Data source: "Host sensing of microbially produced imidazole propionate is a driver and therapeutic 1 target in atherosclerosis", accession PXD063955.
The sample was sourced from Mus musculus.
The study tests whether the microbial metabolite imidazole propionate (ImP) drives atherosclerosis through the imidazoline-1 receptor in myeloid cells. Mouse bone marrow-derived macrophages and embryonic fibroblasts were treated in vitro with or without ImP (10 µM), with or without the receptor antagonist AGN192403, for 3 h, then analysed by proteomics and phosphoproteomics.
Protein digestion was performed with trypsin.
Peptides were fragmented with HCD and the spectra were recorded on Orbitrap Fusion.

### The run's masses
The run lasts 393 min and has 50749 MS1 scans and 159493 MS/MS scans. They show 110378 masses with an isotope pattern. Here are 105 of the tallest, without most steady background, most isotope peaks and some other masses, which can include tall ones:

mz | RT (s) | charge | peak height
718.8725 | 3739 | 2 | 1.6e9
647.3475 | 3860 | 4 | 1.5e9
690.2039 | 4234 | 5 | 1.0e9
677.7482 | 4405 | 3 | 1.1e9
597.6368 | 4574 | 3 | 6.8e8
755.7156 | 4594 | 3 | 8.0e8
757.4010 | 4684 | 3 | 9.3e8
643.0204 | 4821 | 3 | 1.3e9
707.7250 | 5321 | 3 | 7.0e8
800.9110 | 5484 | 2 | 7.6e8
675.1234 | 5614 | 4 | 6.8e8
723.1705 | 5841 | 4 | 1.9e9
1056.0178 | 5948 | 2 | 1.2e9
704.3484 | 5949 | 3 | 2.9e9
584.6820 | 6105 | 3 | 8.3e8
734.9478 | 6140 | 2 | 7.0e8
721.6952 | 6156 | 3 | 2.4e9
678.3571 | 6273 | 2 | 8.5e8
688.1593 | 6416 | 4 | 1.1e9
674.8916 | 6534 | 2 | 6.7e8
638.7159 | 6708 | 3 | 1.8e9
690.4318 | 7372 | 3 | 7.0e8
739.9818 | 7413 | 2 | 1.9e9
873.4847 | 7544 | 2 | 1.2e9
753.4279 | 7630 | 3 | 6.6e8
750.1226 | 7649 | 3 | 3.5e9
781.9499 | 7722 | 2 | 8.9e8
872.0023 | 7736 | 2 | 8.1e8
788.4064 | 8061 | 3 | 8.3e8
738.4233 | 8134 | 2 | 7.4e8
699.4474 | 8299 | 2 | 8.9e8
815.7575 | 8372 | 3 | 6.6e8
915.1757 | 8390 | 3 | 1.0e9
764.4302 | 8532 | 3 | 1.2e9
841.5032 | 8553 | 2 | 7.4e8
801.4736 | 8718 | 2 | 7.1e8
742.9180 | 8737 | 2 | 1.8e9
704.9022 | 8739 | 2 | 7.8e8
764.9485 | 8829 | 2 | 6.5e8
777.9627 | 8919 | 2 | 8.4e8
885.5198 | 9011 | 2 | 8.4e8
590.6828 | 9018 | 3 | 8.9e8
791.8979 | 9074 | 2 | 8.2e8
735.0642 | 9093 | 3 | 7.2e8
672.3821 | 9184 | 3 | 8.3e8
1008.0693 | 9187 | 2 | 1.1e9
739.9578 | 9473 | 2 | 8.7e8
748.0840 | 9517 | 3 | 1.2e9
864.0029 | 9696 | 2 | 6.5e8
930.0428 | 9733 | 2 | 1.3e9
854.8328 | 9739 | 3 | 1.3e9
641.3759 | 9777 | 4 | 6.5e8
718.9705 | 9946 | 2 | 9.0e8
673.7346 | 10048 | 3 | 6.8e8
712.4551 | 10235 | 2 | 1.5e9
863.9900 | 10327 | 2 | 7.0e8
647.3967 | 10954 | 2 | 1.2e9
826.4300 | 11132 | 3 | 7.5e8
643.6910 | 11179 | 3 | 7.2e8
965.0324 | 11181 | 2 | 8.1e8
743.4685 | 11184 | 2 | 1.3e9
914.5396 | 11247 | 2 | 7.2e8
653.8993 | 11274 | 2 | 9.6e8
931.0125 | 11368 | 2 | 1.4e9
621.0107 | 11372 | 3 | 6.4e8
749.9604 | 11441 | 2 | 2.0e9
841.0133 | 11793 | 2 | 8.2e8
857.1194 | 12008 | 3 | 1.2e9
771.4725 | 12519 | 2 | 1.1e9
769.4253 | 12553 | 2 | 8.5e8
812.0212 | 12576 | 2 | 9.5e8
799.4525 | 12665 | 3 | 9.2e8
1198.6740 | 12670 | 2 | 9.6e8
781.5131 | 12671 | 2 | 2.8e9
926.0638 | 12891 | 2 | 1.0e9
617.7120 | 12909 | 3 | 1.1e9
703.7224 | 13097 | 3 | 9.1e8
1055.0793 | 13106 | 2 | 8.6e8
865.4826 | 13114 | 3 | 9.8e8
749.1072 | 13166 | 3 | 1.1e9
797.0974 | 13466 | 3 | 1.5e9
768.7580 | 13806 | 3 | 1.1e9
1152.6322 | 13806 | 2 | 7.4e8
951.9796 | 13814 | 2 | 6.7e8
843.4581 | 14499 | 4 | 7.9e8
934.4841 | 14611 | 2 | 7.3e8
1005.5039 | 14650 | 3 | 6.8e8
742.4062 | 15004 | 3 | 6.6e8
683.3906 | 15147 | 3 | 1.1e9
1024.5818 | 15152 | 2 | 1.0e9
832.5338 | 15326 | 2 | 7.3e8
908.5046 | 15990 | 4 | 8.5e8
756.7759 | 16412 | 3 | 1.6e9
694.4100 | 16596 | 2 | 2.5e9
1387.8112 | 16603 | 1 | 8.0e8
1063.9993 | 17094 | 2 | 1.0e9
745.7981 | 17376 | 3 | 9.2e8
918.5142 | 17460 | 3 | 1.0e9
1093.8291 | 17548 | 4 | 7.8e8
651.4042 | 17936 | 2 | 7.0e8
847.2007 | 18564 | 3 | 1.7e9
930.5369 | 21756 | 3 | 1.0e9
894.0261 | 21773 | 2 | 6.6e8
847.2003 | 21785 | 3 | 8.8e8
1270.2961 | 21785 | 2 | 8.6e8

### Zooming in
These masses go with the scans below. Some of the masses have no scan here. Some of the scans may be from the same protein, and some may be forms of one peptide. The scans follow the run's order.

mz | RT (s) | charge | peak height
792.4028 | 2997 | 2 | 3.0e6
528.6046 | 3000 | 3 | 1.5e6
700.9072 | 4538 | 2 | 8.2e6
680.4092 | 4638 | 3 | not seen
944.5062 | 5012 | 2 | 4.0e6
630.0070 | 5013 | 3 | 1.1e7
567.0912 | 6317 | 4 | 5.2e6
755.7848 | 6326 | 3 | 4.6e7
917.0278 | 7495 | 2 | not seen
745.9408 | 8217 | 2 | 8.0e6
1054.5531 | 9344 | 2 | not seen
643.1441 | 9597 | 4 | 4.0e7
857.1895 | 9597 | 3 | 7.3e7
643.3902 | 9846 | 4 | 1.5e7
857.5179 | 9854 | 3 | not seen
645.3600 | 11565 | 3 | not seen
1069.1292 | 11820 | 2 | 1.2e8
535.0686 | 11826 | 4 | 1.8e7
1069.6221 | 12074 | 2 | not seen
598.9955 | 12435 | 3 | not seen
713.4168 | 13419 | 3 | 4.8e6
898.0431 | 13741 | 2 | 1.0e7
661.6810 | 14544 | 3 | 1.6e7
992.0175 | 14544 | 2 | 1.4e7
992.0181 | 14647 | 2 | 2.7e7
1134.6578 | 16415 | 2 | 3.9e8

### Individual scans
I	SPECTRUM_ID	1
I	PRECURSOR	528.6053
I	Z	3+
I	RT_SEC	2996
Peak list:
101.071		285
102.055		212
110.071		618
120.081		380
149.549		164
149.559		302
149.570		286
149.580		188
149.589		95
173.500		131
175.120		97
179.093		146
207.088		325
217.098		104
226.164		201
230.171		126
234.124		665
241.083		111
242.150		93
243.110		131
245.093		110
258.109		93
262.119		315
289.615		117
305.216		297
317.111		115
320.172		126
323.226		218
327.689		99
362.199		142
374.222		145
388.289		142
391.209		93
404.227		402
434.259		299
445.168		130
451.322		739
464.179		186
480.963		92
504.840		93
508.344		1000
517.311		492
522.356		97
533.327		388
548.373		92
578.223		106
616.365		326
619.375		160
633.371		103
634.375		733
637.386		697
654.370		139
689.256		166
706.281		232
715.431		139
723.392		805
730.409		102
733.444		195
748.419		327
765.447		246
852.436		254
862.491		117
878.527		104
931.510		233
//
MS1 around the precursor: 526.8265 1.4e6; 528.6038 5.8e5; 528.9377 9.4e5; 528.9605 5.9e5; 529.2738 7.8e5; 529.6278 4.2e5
Fragment ions: 451.32 -> y1 +K(tmtpro), 226.16 -> y1++, 508.34 -> y2 +G, 637.39 -> y3 +E, 765.45 -> y4 +Q, 878.53 -> y5 +L, 262.12 -> b2 +NF, 464.18 -> b4 +SD, 578.22 -> b5 +N, 706.28 -> b6 +Q, 619.38 -> y3-H2O, 748.42 -> y4-NH3, 374.22 -> y4-H2O++, 245.09 -> b2-NH3, 689.26 -> b6-NH3, 234.12 -> a2, 317.11 -> internal SDN, 445.17 -> internal SDNQ, 101.07 -> Imm-Q, 102.06 -> Imm-E, 120.08 -> Imm-F, 305.22 -> cleaved tag
Interpretation: NFSDNQLQEGK(tmtpro), very high
Protein: Transgelin-2 (Tagln2, Q9WVA4)

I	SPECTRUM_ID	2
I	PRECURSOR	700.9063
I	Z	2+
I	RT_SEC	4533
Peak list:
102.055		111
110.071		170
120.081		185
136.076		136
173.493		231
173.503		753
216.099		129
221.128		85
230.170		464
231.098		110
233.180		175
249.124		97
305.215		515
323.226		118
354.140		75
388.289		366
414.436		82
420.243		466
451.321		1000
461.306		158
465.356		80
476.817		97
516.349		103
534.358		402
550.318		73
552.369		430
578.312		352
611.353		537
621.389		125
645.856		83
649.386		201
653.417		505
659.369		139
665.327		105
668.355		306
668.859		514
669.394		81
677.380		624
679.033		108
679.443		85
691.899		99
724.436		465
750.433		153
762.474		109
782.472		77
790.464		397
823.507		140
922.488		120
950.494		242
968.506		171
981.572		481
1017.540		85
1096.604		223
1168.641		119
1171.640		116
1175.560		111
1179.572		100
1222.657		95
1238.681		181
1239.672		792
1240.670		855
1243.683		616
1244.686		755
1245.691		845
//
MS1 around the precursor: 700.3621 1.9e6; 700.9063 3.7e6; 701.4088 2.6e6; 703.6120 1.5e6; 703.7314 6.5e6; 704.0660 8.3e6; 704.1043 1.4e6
Fragment ions: 451.32 -> y1 +K(tmtpro), 611.35 -> y2 +C(cam), 724.44 -> y3 +L, 823.51 -> y4 +V, 981.57 -> y6 +GT, 420.24 -> b1 +(tmtpro)-D, 578.31 -> b3 +GT, 677.38 -> b4 +V, 790.46 -> b5 +L, 950.49 -> b6 +C(cam), 659.37 -> b4-H2O, 550.32 -> a3, 649.39 -> a4, 762.47 -> a5, 691.90 -> precursor-H2O++, 305.22 -> cleaved tag
Interpretation: (tmtpro)-DGTVLC(cam)K(tmtpro), very high
Protein: Transgelin-2 (Tagln2, Q9WVA4) (or a close relative)

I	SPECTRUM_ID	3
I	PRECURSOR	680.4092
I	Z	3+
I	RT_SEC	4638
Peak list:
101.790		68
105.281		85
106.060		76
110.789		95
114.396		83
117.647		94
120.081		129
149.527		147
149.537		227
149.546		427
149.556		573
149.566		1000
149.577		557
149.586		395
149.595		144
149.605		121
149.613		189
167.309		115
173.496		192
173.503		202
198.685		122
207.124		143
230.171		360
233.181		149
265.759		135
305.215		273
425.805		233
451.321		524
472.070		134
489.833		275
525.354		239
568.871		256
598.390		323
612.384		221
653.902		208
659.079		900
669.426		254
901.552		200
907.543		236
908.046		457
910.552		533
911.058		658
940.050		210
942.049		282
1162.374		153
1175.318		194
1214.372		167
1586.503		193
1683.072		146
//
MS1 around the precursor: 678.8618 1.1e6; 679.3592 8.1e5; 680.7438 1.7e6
Fragment ions: 451.32 -> y1 +K(tmtpro), 598.39 -> y2 +F, 669.43 -> y3 +A, 425.81 -> b2++ +(tmtpro)-K(tmtpro)I, 489.83 -> b3++ +Q, 525.35 -> b4++ +A, 568.87 -> b5++ +S, 612.38 -> b6++ +S, 659.08 -> precursor-CH4SO+++, 120.08 -> Imm-F, 305.22 -> cleaved tag
Interpretation: (tmtpro)-K(tmtpro)IQASSM(ox)AFK(tmtpro), very high
Protein: Transgelin-2 (Tagln2, Q9WVA4)

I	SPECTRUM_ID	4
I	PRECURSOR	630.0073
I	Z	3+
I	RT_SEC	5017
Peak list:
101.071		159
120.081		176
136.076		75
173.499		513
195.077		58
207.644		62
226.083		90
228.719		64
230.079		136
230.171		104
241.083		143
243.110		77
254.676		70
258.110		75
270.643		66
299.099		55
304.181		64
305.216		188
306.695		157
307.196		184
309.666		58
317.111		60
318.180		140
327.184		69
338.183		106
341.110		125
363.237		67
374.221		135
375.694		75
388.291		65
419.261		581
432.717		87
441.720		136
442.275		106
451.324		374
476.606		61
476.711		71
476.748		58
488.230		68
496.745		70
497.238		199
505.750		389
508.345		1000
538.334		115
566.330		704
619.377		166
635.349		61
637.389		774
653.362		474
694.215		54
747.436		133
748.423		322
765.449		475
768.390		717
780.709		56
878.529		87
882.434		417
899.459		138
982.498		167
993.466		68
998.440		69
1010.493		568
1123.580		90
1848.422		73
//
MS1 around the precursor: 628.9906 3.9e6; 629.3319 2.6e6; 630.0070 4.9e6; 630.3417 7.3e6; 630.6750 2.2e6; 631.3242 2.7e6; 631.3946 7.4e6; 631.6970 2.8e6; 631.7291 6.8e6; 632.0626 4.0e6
Compared with scan 1, this peptide measures about 304.21 Da heavier. The peaks in common include scan 1's y1, y2, y3, y4 and y5. Shifted by that mass: that scan's b2 to 566.33, b4 to 768.39, b5 to 882.43, b6 to 1010.49.
Fragment ions: 451.32 -> y1 +K(tmtpro), 508.35 -> y2 +G, 254.68 -> y2++, 637.39 -> y3 +E, 765.45 -> y4 +Q, 878.53 -> y5 +L, 419.26 -> b1 +(tmtpro)-N, 566.33 -> b2 +F, 653.36 -> b3 +S, 768.39 -> b4 +D, 882.43 -> b5 +N, 1010.49 -> b6 +Q, 1123.58 -> b7 +L, 619.38 -> y3-H2O, 747.44 -> y4-H2O, 748.42 -> y4-NH3, 374.22 -> y4-H2O++, 635.35 -> b3-H2O, 993.47 -> b6-NH3, 538.33 -> a2, 982.50 -> a6, 230.08 -> internal DN, 243.11 -> internal NQ, 258.11 -> internal QE, 299.10 -> internal SDN-H2O, 317.11 -> internal SDN, 101.07 -> Imm-Q, 120.08 -> Imm-F, 305.22 -> cleaved tag
Interpretation: (tmtpro)-NFSDNQLQEGK(tmtpro), very high
Protein: Transgelin-2 (Tagln2, Q9WVA4)

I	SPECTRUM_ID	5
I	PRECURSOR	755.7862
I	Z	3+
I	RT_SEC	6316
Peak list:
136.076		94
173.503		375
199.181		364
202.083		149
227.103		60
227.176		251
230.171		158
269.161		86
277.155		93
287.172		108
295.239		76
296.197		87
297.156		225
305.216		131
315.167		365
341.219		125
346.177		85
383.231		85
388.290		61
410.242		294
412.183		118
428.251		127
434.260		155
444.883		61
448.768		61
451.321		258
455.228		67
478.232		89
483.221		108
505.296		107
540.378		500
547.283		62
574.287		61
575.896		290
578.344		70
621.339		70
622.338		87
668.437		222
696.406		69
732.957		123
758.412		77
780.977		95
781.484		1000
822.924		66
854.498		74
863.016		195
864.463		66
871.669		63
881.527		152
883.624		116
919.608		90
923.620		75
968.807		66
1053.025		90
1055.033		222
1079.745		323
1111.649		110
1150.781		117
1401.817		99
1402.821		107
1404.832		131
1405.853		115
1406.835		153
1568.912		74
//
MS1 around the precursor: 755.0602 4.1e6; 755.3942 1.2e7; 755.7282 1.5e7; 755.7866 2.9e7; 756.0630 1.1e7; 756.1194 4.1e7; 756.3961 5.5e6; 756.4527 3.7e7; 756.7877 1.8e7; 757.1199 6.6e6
Fragment ions: 451.32 -> y1 +K(tmtpro), 883.62 -> y2 +K(tmtpro), 1079.75 -> y4 +PV, 540.38 -> y4++, 1150.78 -> y5 +A, 575.90 -> y5++, 668.44 -> y7++ +GQ, 732.96 -> y8++ +E, 781.48 -> y9++ +P, 863.02 -> y10++ +Y, 227.18 -> b2 +LI, 341.22 -> b3 +N, 428.25 -> b4 +S, 854.50 -> y10-NH3++, 410.24 -> b4-H2O, 199.18 -> a2, 202.08 -> internal NS, 227.10 -> internal PE, 277.16 -> internal LY, 297.16 -> internal QAP, 315.17 -> internal INS, 412.18 -> internal PEGQ, 478.23 -> internal NSLY, 483.22 -> internal PEGQA, 136.08 -> Imm-Y, 305.22 -> cleaved tag
Interpretation: LINSLYPEGQAPVK(tmtpro)K(tmtpro), very high
Protein: Transgelin-2 (Tagln2, Q9WVA4)

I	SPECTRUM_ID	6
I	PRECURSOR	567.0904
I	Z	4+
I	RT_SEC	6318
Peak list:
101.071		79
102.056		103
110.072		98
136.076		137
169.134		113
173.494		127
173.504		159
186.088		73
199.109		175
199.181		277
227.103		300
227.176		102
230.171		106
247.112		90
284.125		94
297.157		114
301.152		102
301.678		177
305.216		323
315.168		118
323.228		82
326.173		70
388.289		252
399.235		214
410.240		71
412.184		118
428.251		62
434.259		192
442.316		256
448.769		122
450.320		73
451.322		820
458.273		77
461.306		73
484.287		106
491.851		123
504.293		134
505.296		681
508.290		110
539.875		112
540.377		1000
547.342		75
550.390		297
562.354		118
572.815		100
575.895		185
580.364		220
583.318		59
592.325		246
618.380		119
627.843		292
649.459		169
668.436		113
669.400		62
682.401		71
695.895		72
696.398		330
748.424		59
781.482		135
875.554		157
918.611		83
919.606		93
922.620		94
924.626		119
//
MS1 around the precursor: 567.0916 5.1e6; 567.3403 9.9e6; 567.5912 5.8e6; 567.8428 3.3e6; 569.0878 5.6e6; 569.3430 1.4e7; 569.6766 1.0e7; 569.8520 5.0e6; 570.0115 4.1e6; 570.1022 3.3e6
Same neutral mass as scan 5, at another charge and at about the same time. Shared peaks include scan 5's b2, b4, y1, y4++, y5++, y7++ and y9++.
Fragment ions: 451.32 -> y1 +K(tmtpro), 442.32 -> y2++ +K(tmtpro), 491.85 -> y3++ +V, 540.38 -> y4++ +P, 575.90 -> y5++ +A, 668.44 -> y7++ +GQ, 781.48 -> y9++ +PE, 227.18 -> b2 +LI, 428.25 -> b4 +NS, 410.24 -> b4-H2O, 199.18 -> a2, 284.13 -> internal PEG, 297.16 -> internal QAP, 315.17 -> internal INS, 412.18 -> internal PEGQ, 101.07 -> Imm-Q, 102.06 -> Imm-E, 136.08 -> Imm-Y, 305.22 -> cleaved tag
Interpretation: LINSLYPEGQAPVK(tmtpro)K(tmtpro), very high
Protein: Transgelin-2 (Tagln2, Q9WVA4)

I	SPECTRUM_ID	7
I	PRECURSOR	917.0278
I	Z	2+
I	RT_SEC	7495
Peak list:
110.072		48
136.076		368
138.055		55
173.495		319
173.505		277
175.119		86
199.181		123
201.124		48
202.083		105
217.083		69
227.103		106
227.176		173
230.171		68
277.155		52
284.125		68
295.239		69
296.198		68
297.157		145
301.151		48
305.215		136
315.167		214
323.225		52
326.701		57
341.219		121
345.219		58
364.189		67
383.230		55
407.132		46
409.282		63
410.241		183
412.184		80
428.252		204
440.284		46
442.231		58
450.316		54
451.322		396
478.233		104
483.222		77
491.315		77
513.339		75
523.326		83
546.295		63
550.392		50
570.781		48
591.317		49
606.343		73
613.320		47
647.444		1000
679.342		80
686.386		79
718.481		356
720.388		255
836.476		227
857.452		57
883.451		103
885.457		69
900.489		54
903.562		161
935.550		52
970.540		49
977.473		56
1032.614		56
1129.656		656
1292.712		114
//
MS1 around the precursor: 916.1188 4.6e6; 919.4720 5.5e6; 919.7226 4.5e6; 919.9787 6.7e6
Compared with scan 6, this peptide measures about 432.29 Da lighter. Recurring here: scan 6's b2, b4 and y1.
Fragment ions: 451.32 -> y1 +K(tmtpro), 550.39 -> y2 +V, 647.44 -> y3 +P, 718.48 -> y4 +A, 903.56 -> y6 +GQ, 1032.61 -> y7 +E, 1129.66 -> y8 +P, 1292.71 -> y9 +Y, 227.18 -> b2 +LI, 341.22 -> b3 +N, 428.25 -> b4 +S, 410.24 -> b4-H2O, 523.33 -> b5-H2O, 686.39 -> b6-H2O, 199.18 -> a2, 201.12 -> internal SL, 202.08 -> internal NS, 227.10 -> internal PE, 277.16 -> internal LY, 284.13 -> internal PEG, 297.16 -> internal QAP, 315.17 -> internal INS, 364.19 -> internal SLY, 412.18 -> internal PEGQ, 478.23 -> internal NSLY, 483.22 -> internal PEGQA, 136.08 -> Imm-Y, 305.22 -> cleaved tag
Interpretation: LINSLYPEGQAPVK(tmtpro), very high
Protein: Transgelin-2 (Tagln2, Q9WVA4)

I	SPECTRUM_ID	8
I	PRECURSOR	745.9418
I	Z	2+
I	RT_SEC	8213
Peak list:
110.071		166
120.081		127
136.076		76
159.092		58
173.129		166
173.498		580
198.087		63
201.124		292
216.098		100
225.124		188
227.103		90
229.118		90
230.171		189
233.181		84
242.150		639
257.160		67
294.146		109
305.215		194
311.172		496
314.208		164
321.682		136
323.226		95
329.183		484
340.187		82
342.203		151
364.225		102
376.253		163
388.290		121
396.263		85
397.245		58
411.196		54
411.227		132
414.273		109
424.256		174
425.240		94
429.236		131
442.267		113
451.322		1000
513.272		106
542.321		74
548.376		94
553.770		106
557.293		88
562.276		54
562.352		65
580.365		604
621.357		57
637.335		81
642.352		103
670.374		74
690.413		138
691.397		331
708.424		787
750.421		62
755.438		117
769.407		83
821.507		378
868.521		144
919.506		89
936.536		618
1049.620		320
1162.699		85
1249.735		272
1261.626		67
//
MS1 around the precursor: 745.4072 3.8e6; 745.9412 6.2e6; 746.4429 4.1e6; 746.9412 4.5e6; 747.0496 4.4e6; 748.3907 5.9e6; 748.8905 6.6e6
Fragment ions: 451.32 -> y1 +K(tmtpro), 580.37 -> y2 +E, 708.42 -> y3 +Q, 821.51 -> y4 +I, 936.54 -> y5 +D, 1049.62 -> y6 +L, 1162.70 -> y7 +L, 1249.74 -> y8 +S, 242.15 -> b2 +IQ, 329.18 -> b3 +S, 442.27 -> b4 +L, 670.37 -> b6 +LD, 562.35 -> y2-H2O, 690.41 -> y3-H2O, 691.40 -> y3-NH3, 919.51 -> y5-NH3, 225.12 -> b2-NH3, 311.17 -> b3-H2O, 424.26 -> b4-H2O, 425.24 -> b4-NH3, 414.27 -> a4, 173.13 -> internal SL-CO, 198.09 -> internal QS-H2O, 201.12 -> internal SL, 216.10 -> internal QS, 229.12 -> internal LD, 314.21 -> internal SLL, 342.20 -> internal LLD, 429.24 -> internal SLLD, 305.22 -> cleaved tag
Interpretation: IQSLLDIQEK(tmtpro), very high
Protein: Ubiquitin carboxyl-terminal hydrolase 7 (Usp7, Q6A4J8)

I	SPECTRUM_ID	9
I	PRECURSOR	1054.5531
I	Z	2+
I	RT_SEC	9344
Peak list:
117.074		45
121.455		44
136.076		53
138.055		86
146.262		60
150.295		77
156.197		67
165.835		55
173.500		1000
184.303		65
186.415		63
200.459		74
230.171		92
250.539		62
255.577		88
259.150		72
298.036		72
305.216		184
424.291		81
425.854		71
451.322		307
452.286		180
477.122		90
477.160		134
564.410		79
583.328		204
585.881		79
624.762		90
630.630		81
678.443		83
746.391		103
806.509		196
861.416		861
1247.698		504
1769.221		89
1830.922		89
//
Fragment ions: 451.32 -> y1 +K(tmtpro), 564.41 -> y2 +I, 806.51 -> y4 +QN, 1247.70 -> y8, 452.29 -> b1 +(tmtpro)-F, 583.33 -> b2 +M, 746.39 -> b3 +Y, 861.42 -> b4 +D, 424.29 -> a1, 136.08 -> Imm-Y, 305.22 -> cleaved tag
Interpretation: (tmtpro)-FMYDPQTDQNIK(tmtpro), very high
Protein: Ubiquitin carboxyl-terminal hydrolase 7 (Usp7, Q6A4J8)

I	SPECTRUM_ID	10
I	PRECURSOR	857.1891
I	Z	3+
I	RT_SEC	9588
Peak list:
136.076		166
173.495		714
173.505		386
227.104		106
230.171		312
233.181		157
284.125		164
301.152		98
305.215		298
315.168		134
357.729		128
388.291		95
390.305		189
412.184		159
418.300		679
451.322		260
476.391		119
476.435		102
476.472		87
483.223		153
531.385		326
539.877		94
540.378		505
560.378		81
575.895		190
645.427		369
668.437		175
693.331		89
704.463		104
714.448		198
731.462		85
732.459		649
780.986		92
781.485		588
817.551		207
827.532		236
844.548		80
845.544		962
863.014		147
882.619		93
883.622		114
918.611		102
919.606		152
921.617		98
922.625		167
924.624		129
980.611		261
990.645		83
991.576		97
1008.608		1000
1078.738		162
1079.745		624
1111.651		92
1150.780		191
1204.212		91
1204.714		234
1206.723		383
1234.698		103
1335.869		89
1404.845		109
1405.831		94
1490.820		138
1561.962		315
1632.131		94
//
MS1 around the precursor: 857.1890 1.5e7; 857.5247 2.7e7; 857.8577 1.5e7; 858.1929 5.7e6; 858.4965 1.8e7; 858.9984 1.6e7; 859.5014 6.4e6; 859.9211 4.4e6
Against scan 5, the neutral mass is about 304.21 Da heavier. Shared peaks include that scan's y2, y4, y4++, y5, y5++, y7++, y9++ and y10++. Shifted by that mass: scan 5's b2 to 531.39, b3 to 645.43, b4 to 732.46.
Fragment ions: 451.32 -> y1 +K(tmtpro), 883.62 -> y2 +K(tmtpro), 1079.75 -> y4 +PV, 540.38 -> y4++, 1150.78 -> y5 +A, 575.90 -> y5++, 1335.87 -> y7 +GQ, 668.44 -> y7++, 1561.96 -> y9 +PE, 781.49 -> y9++, 863.01 -> y10++ +Y, 418.30 -> b1 +(tmtpro)-L, 531.39 -> b2 +I, 645.43 -> b3 +N, 732.46 -> b4 +S, 845.54 -> b5 +L, 1008.61 -> b6 +Y, 1234.70 -> b8 +PE, 1490.82 -> b11 +GQA, 714.45 -> b4-H2O, 827.53 -> b5-H2O, 991.58 -> b6-NH3, 390.31 -> a1, 704.46 -> a4, 817.55 -> a5, 980.61 -> a6, 227.10 -> internal PE, 284.13 -> internal PEG, 315.17 -> internal INS, 412.18 -> internal PEGQ, 483.22 -> internal PEGQA, 136.08 -> Imm-Y, 305.22 -> cleaved tag
Interpretation: (tmtpro)-LINSLYPEGQAPVK(tmtpro)K(tmtpro), very high
Protein: Transgelin-2 (Tagln2, Q9WVA4)

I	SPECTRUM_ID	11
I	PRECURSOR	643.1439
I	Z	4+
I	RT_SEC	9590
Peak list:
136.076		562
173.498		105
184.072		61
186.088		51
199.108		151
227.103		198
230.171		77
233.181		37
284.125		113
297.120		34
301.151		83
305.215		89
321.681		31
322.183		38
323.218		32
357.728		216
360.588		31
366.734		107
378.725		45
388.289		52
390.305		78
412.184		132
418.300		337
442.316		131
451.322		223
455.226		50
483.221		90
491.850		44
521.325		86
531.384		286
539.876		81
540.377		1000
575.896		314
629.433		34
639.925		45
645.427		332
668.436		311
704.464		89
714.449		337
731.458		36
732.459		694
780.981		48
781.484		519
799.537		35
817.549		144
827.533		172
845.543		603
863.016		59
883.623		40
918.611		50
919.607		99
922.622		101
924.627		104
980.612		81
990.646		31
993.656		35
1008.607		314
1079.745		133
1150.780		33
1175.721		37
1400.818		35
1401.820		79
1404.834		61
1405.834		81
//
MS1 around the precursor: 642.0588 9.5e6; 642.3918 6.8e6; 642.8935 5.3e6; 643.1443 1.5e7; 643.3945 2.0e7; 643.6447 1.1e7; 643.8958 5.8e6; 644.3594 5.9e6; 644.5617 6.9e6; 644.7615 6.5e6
Same neutral mass as scan 10, at another charge and at about the same time. The peaks in common include that scan's y2, y4, y4++, y5, y5++, y7++, y9++ and y10++.
Fragment ions: 451.32 -> y1 +K(tmtpro), 883.62 -> y2 +K(tmtpro), 442.32 -> y2++, 491.85 -> y3++ +V, 1079.75 -> y4 +P, 540.38 -> y4++, 360.59 -> y4+++, 1150.78 -> y5 +A, 575.90 -> y5++, 639.93 -> y6++ +Q, 668.44 -> y7++ +G, 781.48 -> y9++ +PE, 521.33 -> y9+++, 863.02 -> y10++ +Y, 418.30 -> b1 +(tmtpro)-L, 531.38 -> b2 +I, 645.43 -> b3 +N, 732.46 -> b4 +S, 845.54 -> b5 +L, 1008.61 -> b6 +Y, 714.45 -> b4-H2O, 827.53 -> b5-H2O, 390.31 -> a1, 704.46 -> a4, 817.55 -> a5, 980.61 -> a6, 186.09 -> internal GQ, 199.11 -> internal PE-CO, 227.10 -> internal PE, 284.13 -> internal PEG, 412.18 -> internal PEGQ, 483.22 -> internal PEGQA, 629.43 -> internal PVK(tmtpro), 136.08 -> Imm-Y, 305.22 -> cleaved tag
Interpretation: (tmtpro)-LINSLYPEGQAPVK(tmtpro)K(tmtpro), very high
Protein: Transgelin-2 (Tagln2, Q9WVA4)

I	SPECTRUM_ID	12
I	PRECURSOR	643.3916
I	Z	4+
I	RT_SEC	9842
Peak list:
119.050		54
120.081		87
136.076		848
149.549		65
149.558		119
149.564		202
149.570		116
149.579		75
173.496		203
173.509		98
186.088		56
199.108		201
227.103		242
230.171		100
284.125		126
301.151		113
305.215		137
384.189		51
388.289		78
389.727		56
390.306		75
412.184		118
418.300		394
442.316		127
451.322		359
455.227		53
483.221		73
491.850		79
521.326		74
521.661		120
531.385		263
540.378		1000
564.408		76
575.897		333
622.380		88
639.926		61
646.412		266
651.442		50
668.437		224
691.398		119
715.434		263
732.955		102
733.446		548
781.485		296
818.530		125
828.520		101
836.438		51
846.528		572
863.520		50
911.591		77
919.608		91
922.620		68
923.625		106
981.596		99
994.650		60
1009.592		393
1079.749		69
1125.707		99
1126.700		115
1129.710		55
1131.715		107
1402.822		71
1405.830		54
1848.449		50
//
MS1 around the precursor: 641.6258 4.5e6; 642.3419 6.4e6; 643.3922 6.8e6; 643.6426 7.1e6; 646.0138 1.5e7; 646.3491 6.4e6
Against scan 11, the neutral mass is about 0.99 Da heavier. The peaks in common include scan 11's y3++, y4, y4++, y5++, y6++, y7++, y9++ and y9+++. Shifted by that mass: scan 11's b3 to 646.41, b4 to 733.45, b5 to 846.53, b6 to 1009.59.
Fragment ions: 451.32 -> y1 +K(tmtpro), 442.32 -> y2++ +K(tmtpro), 491.85 -> y3++ +V, 1079.75 -> y4 +P, 540.38 -> y4++, 575.90 -> y5++ +A, 639.93 -> y6++ +Q, 668.44 -> y7++ +G, 732.96 -> y8++ +E, 781.49 -> y9++ +P, 521.33 -> y9+++, 418.30 -> b1 +(tmtpro)-L, 531.39 -> b2 +I, 646.41 -> b3 +N(deam), 733.45 -> b4 +S, 846.53 -> b5 +L, 1009.59 -> b6 +Y, 715.43 -> b4-H2O, 828.52 -> b5-H2O, 390.31 -> a1, 818.53 -> a5, 981.60 -> a6, 186.09 -> internal GQ, 199.11 -> internal PE-CO, 227.10 -> internal PE, 284.13 -> internal PEG, 412.18 -> internal PEGQ, 483.22 -> internal PEGQA, 136.08 -> Imm-Y, 305.22 -> cleaved tag, 521.66 -> y9+++ iso1
Interpretation: (tmtpro)-LIN(deam)SLYPEGQAPVK(tmtpro)K(tmtpro), very high
Protein: Transgelin-2 (Tagln2, Q9WVA4)

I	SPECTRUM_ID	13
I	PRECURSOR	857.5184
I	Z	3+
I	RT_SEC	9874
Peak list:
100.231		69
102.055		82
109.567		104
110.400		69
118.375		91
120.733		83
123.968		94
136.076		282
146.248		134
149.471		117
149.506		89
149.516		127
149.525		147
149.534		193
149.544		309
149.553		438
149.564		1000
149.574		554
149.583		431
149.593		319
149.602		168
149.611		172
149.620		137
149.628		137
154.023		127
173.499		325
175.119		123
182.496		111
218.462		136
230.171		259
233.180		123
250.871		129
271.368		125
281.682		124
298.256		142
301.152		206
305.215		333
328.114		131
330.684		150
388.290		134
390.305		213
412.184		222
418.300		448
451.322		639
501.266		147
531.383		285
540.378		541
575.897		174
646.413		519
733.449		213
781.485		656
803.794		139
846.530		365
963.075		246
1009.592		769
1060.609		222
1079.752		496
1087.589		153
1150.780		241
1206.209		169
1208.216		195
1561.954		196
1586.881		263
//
The same neutral mass as scan 12, in a different charge state. Shared peaks include scan 12's b4, b5, b6, y1, y4, y4++, y5++ and y9++.
Fragment ions: 451.32 -> y1 +K(tmtpro), 1079.75 -> y4 +PVK(tmtpro), 540.38 -> y4++, 1150.78 -> y5 +A, 575.90 -> y5++, 1561.95 -> y9, 781.49 -> y9++, 963.08 -> y12++ +SLY, 418.30 -> b1 +(tmtpro)-L, 531.38 -> b2 +I, 646.41 -> b3 +N(deam), 733.45 -> b4 +S, 846.53 -> b5 +L, 1009.59 -> b6 +Y, 390.31 -> a1, 412.18 -> internal PEGQ, 102.06 -> Imm-E, 136.08 -> Imm-Y, 305.22 -> cleaved tag
Interpretation: (tmtpro)-LIN(deam)SLYPEGQAPVK(tmtpro)K(tmtpro), very high
Protein: Transgelin-2 (Tagln2, Q9WVA4)

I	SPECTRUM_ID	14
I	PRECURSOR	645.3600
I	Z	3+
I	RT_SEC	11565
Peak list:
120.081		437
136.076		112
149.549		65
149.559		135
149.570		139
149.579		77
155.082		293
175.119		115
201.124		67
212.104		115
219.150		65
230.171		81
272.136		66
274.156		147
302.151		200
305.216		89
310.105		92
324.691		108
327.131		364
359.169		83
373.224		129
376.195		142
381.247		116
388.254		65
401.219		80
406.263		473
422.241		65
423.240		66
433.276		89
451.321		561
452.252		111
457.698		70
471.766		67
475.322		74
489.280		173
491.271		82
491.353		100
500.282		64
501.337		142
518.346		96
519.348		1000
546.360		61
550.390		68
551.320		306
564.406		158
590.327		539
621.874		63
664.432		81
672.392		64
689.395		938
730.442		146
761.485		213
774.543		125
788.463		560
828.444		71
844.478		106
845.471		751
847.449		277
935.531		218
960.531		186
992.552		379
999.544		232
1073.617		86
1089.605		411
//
Fragment ions: 175.12 -> y1 +R, 376.20 -> y3 +SN, 489.28 -> y4 +L, 590.33 -> y5 +T, 689.40 -> y6 +V, 788.46 -> y7 +V, 935.53 -> y8 +F, 992.55 -> y9 +G, 1089.61 -> y10 +P, 406.26 -> b1 +(tmtpro)-T, 519.35 -> b2 +I, 730.44 -> b4 +PN, 845.47 -> b5 +D, 999.54 -> b7 +PG, 272.14 -> y2-NH3, 359.17 -> y3-NH3, 501.34 -> b2-H2O, 828.44 -> b5-NH3, 491.35 -> a2, 155.08 -> internal PG, 201.12 -> internal VT, 212.10 -> internal PN, 302.15 -> internal PGF, 327.13 -> internal PND, 401.22 -> internal PGFV, 120.08 -> Imm-F, 305.22 -> cleaved tag
Interpretation: (tmtpro)-TIPNDPGFVVTLSNR, very high
Protein: Ubiquitin carboxyl-terminal hydrolase 7 (Usp7, Q6A4J8)

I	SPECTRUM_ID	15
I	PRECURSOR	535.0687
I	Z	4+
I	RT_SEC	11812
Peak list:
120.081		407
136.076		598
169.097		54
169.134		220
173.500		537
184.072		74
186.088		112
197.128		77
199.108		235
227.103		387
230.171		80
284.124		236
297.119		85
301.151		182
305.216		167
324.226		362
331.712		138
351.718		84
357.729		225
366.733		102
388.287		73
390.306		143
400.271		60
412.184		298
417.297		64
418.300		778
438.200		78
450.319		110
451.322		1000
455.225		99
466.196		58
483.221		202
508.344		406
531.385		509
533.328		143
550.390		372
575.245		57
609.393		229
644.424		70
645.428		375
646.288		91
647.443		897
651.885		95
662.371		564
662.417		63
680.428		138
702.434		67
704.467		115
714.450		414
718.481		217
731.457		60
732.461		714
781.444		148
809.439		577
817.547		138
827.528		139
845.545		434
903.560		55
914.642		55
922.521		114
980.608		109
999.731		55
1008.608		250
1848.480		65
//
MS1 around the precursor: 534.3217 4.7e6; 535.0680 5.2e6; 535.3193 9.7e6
Compared with scan 7, the neutral mass is about 304.20 Da heavier. Shared peaks include scan 7's y1, y2, y3, y4 and y6. Shifted by that mass: that scan's b2 to 531.39, b3 to 645.43, b4 to 732.46.
Fragment ions: 451.32 -> y1 +K(tmtpro), 550.39 -> y2 +V, 647.44 -> y3 +P, 324.23 -> y3++, 718.48 -> y4 +A, 903.56 -> y6 +GQ, 418.30 -> b1 +(tmtpro)-L, 531.39 -> b2 +I, 645.43 -> b3 +N, 732.46 -> b4 +S, 845.55 -> b5 +L, 1008.61 -> b6 +Y, 714.45 -> b4-H2O, 827.53 -> b5-H2O, 390.31 -> a1, 704.47 -> a4, 817.55 -> a5, 980.61 -> a6, 169.10 -> internal AP, 169.13 -> internal PV-CO, 186.09 -> internal GQ, 197.13 -> internal PV, 199.11 -> internal PE-CO, 227.10 -> internal PE, 284.12 -> internal PEG, 412.18 -> internal PEGQ, 483.22 -> internal PEGQA, 136.08 -> Imm-Y, 305.22 -> cleaved tag
Interpretation: (tmtpro)-LINSLYPEGQAPVK(tmtpro), very high
Protein: Transgelin-2 (Tagln2, Q9WVA4)

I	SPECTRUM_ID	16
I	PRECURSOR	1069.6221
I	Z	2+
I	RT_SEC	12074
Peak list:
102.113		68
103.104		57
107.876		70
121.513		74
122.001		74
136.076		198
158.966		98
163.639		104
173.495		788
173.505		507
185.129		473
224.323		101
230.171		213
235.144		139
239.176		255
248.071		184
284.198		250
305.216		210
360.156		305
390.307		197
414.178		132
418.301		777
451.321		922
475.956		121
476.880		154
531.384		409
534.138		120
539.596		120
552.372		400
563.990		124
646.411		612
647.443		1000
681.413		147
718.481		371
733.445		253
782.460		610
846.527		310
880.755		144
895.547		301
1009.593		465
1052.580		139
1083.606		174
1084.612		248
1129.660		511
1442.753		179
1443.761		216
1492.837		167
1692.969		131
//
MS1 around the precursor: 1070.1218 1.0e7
Compared with scan 15, this peptide measures about 0.98 Da heavier. The peaks in common include scan 15's b1, b2, y1, y3 and y4. Moved by the same mass: that scan's b3 to 646.41, b4 to 733.45, b5 to 846.53, b6 to 1009.59.
Fragment ions: 451.32 -> y1 +K(tmtpro), 647.44 -> y3 +PV, 718.48 -> y4 +A, 1129.66 -> y8, 1492.84 -> y11 +SLY, 418.30 -> b1 +(tmtpro)-L, 531.38 -> b2 +I, 646.41 -> b3 +N(deam), 733.45 -> b4 +S, 846.53 -> b5 +L, 1009.59 -> b6 +Y, 390.31 -> a1, 136.08 -> Imm-Y, 305.22 -> cleaved tag
Interpretation: (tmtpro)-LIN(deam)SLYPEGQAPVK(tmtpro), very high
Protein: Transgelin-2 (Tagln2, Q9WVA4)

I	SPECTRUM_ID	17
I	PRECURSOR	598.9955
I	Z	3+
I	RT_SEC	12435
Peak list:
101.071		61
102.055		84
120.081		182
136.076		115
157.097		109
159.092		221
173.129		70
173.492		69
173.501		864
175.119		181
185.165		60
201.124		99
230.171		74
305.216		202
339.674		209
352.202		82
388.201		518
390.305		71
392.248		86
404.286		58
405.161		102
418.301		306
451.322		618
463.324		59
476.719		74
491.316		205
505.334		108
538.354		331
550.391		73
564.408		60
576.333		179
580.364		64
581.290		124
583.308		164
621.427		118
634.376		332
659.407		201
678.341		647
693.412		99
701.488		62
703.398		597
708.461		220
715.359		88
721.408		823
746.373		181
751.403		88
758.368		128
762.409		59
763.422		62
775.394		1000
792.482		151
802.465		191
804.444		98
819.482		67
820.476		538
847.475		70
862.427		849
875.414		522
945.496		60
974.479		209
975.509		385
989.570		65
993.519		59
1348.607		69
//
Fragment ions: 175.12 -> y1 +R, 581.29 -> y4 +C(cam)FV, 678.34 -> y5 +P, 339.67 -> y5++, 775.39 -> y6 +P, 388.20 -> y6++, 862.43 -> y7 +S, 975.51 -> y8 +L, 418.30 -> b1 +(tmtpro)-L, 505.33 -> b2 +S, 634.38 -> b3 +E, 721.41 -> b4 +S, 820.48 -> b5 +V, 758.37 -> y6-NH3, 703.40 -> b4-H2O, 802.47 -> b5-H2O, 390.31 -> a1, 693.41 -> a4, 792.48 -> a5, 173.13 -> internal LS-CO, 201.12 -> internal LS, 405.16 -> internal PC(cam)F, 102.06 -> Imm-E, 120.08 -> Imm-F, 305.22 -> cleaved tag
Interpretation: (tmtpro)-LSESVLSPPC(cam)FVR, very high
Protein: Ubiquitin carboxyl-terminal hydrolase 7 (Usp7, Q6A4J8)

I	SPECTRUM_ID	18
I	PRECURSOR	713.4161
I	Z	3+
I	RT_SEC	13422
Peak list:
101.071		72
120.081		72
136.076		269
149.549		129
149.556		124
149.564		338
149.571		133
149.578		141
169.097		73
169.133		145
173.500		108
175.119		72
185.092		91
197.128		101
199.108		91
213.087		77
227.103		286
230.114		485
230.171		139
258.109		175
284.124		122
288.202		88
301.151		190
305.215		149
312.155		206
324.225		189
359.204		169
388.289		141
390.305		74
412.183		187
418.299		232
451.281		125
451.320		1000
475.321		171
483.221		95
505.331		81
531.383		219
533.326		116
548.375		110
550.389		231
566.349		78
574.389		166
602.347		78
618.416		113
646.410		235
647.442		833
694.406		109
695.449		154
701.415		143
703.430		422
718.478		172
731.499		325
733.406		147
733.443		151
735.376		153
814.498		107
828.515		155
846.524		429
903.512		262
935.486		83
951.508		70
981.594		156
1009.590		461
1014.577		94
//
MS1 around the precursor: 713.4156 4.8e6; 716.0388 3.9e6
Same neutral mass as scan 16, in a different charge state, but 22 min later. Recurring here: that scan's b2, b3, b4, b5, b6, y1, y3 and y4.
Fragment ions: 451.32 -> y1 +K(tmtpro), 550.39 -> y2 +V, 647.44 -> y3 +P, 324.23 -> y3++, 718.48 -> y4 +A, 418.30 -> b1 +(tmtpro)-L, 531.38 -> b2 +I, 646.41 -> b3 +N(deam), 733.44 -> b4 +S, 846.52 -> b5 +L, 1009.59 -> b6 +Y, 694.41 -> y10-H2O++, 828.52 -> b5-H2O, 390.31 -> a1, 618.42 -> a3, 981.59 -> a6, 169.10 -> internal AP, 169.13 -> internal PV-CO, 197.13 -> internal PV, 199.11 -> internal PE-CO, 227.10 -> internal PE, 284.12 -> internal PEG, 412.18 -> internal PEGQ, 483.22 -> internal PEGQA, 101.07 -> Imm-Q, 136.08 -> Imm-Y, 305.22 -> cleaved tag
Interpretation: (tmtpro)-LIN(deam)SLYPEGQAPVK(tmtpro), high; (tmtpro)-LIN(deam)SLYPEQGAPVK(tmtpro), very low
The order of two neighbouring residues is in doubt.
Protein: Transgelin-2 (Tagln2, Q9WVA4)

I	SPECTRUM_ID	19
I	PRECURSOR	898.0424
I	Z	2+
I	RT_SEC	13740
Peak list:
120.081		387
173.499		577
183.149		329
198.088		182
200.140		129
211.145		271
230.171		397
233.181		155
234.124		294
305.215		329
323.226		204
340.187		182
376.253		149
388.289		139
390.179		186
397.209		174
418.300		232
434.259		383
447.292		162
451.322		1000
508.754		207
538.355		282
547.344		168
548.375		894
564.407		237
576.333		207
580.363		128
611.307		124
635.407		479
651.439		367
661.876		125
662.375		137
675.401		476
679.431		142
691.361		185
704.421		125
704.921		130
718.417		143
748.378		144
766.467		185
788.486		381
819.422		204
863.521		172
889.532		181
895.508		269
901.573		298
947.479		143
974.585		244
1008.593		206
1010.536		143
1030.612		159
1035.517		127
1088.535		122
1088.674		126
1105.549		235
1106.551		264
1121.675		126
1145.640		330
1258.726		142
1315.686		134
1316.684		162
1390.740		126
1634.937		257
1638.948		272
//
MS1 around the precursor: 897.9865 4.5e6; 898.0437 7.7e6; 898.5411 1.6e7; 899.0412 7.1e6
Against scan 8, this peptide measures about 304.20 Da heavier. Recurring here: scan 8's y1 and y2. Shifted by that mass: scan 8's b6 to 974.59.
Fragment ions: 451.32 -> y1 +K(tmtpro), 580.36 -> y2 +E, 418.30 -> b1 +(tmtpro)-I, 974.59 -> b6, 889.53 -> precursor-NH3++, 305.22 -> cleaved tag
Interpretation: (tmtpro)-IQSLLDIQEK(tmtpro), moderate
Protein: Ubiquitin carboxyl-terminal hydrolase 7 (Usp7, Q6A4J8), if the peptide is right

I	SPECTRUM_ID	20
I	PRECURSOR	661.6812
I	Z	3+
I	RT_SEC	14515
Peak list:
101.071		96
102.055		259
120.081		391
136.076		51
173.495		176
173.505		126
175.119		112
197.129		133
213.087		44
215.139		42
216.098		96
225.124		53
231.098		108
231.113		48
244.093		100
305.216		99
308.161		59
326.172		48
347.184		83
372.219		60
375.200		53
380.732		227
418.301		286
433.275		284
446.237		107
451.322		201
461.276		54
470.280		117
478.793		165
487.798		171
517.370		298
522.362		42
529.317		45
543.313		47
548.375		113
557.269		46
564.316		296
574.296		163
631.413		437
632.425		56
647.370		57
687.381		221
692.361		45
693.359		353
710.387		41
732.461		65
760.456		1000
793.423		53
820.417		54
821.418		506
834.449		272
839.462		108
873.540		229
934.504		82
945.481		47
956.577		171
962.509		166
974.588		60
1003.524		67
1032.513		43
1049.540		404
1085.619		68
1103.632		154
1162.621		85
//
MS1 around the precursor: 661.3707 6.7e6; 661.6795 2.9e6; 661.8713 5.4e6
Fragment ions: 175.12 -> y1 +R, 375.20 -> y3 +AE, 446.24 -> y4 +A, 574.30 -> y5 +Q, 687.38 -> y6 +L, 834.45 -> y7 +F, 962.51 -> y8 +Q, 1049.54 -> y9 +S, 1162.62 -> y10 +I, 433.28 -> b1 +(tmtpro)-Q, 564.32 -> b2 +M, 693.36 -> b3 +E, 821.42 -> b4 +Q, 934.50 -> b5 +I, 557.27 -> y5-NH3, 945.48 -> y8-NH3, 1032.51 -> y9-NH3, 1003.52 -> b6-H2O, 793.42 -> a4, 101.07 -> Imm-Q, 102.06 -> Imm-E, 120.08 -> Imm-F, 305.22 -> cleaved tag
Interpretation: (tmtpro)-QMEQISQFLQAAER, very high
Protein: Transgelin-2 (Tagln2, Q9WVA4)

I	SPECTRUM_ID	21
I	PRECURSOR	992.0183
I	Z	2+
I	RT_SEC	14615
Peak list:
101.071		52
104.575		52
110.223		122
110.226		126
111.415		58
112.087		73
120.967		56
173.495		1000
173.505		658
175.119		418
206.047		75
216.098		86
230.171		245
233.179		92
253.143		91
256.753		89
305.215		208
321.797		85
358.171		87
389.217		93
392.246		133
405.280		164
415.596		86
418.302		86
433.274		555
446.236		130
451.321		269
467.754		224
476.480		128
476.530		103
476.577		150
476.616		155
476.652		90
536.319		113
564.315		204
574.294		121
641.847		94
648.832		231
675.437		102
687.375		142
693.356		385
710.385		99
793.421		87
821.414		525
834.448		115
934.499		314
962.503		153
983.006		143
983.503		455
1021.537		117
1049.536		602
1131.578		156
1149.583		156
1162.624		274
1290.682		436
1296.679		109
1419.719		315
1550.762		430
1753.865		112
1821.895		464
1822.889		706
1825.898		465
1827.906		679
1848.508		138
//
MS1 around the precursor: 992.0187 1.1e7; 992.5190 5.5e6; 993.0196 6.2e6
The same neutral mass as scan 20, at another charge, but 2 min later. Shared peaks include scan 20's y1, y4, y5, y6, y7, y8, y9 and y10.
Fragment ions: 175.12 -> y1 +R, 446.24 -> y4 +AAE, 574.29 -> y5 +Q, 687.38 -> y6 +L, 834.45 -> y7 +F, 962.50 -> y8 +Q, 1049.54 -> y9 +S, 1162.62 -> y10 +I, 1290.68 -> y11 +Q, 1419.72 -> y12 +E, 1550.76 -> y13 +M, 433.27 -> b1 +(tmtpro)-Q, 564.32 -> b2 +M, 693.36 -> b3 +E, 821.41 -> b4 +Q, 934.50 -> b5 +I, 1021.54 -> b6 +S, 1149.58 -> b7 +Q, 358.17 -> y3-NH3, 1131.58 -> b7-H2O, 405.28 -> a1, 536.32 -> a2, 793.42 -> a4, 983.01 -> precursor-H2O++, 983.50 -> precursor-NH3++, 216.10 -> internal SQ, 389.22 -> internal QFL, 101.07 -> Imm-Q, 112.09 -> Imm-R-NH3, 305.22 -> cleaved tag
Interpretation: (tmtpro)-QMEQISQFLQAAER, very high
Protein: Transgelin-2 (Tagln2, Q9WVA4)

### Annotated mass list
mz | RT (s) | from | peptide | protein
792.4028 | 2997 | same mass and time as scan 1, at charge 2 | NFSDNQLQEGK(tmtpro) | Tagln2
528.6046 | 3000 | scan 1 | NFSDNQLQEGK(tmtpro) | Tagln2
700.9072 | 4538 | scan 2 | (tmtpro)-DGTVLC(cam)K(tmtpro) | Tagln2 (or a close relative)
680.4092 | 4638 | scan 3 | (tmtpro)-K(tmtpro)IQASSM(ox)AFK(tmtpro) | Tagln2
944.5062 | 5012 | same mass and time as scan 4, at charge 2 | (tmtpro)-NFSDNQLQEGK(tmtpro) | Tagln2
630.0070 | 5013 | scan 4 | (tmtpro)-NFSDNQLQEGK(tmtpro) | Tagln2
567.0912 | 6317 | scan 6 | LINSLYPEGQAPVK(tmtpro)K(tmtpro) | Tagln2
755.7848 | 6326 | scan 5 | LINSLYPEGQAPVK(tmtpro)K(tmtpro) | Tagln2
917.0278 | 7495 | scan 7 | LINSLYPEGQAPVK(tmtpro) | Tagln2
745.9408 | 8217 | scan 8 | IQSLLDIQEK(tmtpro) | Usp7
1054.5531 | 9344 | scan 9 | (tmtpro)-FMYDPQTDQNIK(tmtpro) | Usp7
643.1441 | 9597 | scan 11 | (tmtpro)-LINSLYPEGQAPVK(tmtpro)K(tmtpro) | Tagln2
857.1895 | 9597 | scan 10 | (tmtpro)-LINSLYPEGQAPVK(tmtpro)K(tmtpro) | Tagln2
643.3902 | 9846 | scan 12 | (tmtpro)-LIN(deam)SLYPEGQAPVK(tmtpro)K(tmtpro) | Tagln2
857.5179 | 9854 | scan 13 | (tmtpro)-LIN(deam)SLYPEGQAPVK(tmtpro)K(tmtpro) | Tagln2
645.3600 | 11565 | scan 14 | (tmtpro)-TIPNDPGFVVTLSNR | Usp7
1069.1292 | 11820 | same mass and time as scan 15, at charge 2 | (tmtpro)-LINSLYPEGQAPVK(tmtpro) | Tagln2
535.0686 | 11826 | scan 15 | (tmtpro)-LINSLYPEGQAPVK(tmtpro) | Tagln2
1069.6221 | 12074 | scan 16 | (tmtpro)-LIN(deam)SLYPEGQAPVK(tmtpro) | Tagln2
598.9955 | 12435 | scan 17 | (tmtpro)-LSESVLSPPC(cam)FVR | Usp7
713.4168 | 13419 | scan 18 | (tmtpro)-LIN(deam)SLYPEGQAPVK(tmtpro) | Tagln2
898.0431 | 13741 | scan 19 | (tmtpro)-IQSLLDIQEK(tmtpro) (uncertain) | Usp7, if the peptide is right
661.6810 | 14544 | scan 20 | (tmtpro)-QMEQISQFLQAAER | Tagln2
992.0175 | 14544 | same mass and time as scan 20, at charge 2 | (tmtpro)-QMEQISQFLQAAER | Tagln2
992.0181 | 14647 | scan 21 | (tmtpro)-QMEQISQFLQAAER | Tagln2
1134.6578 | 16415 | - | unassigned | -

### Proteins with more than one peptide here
- Scans 1, 2, 3, 4, 5, 6, 7, 10, 11, 12, 13, 15, 16, 18, 20 and 21: 6 peptides of Transgelin-2 (Tagln2, Q9WVA4). These scans cover residues 58-102 and 161-171 of its 199 residues. 1 of the peptides could also come from a close relative.
- Scans 8, 9, 14 and 17: 4 peptides of Ubiquitin carboxyl-terminal hydrolase 7 (Usp7, Q6A4J8). These scans cover residues 82-94, 410-421, 803-817 and 1025-1034 of its 1103 residues. Scan 19 may belong here too.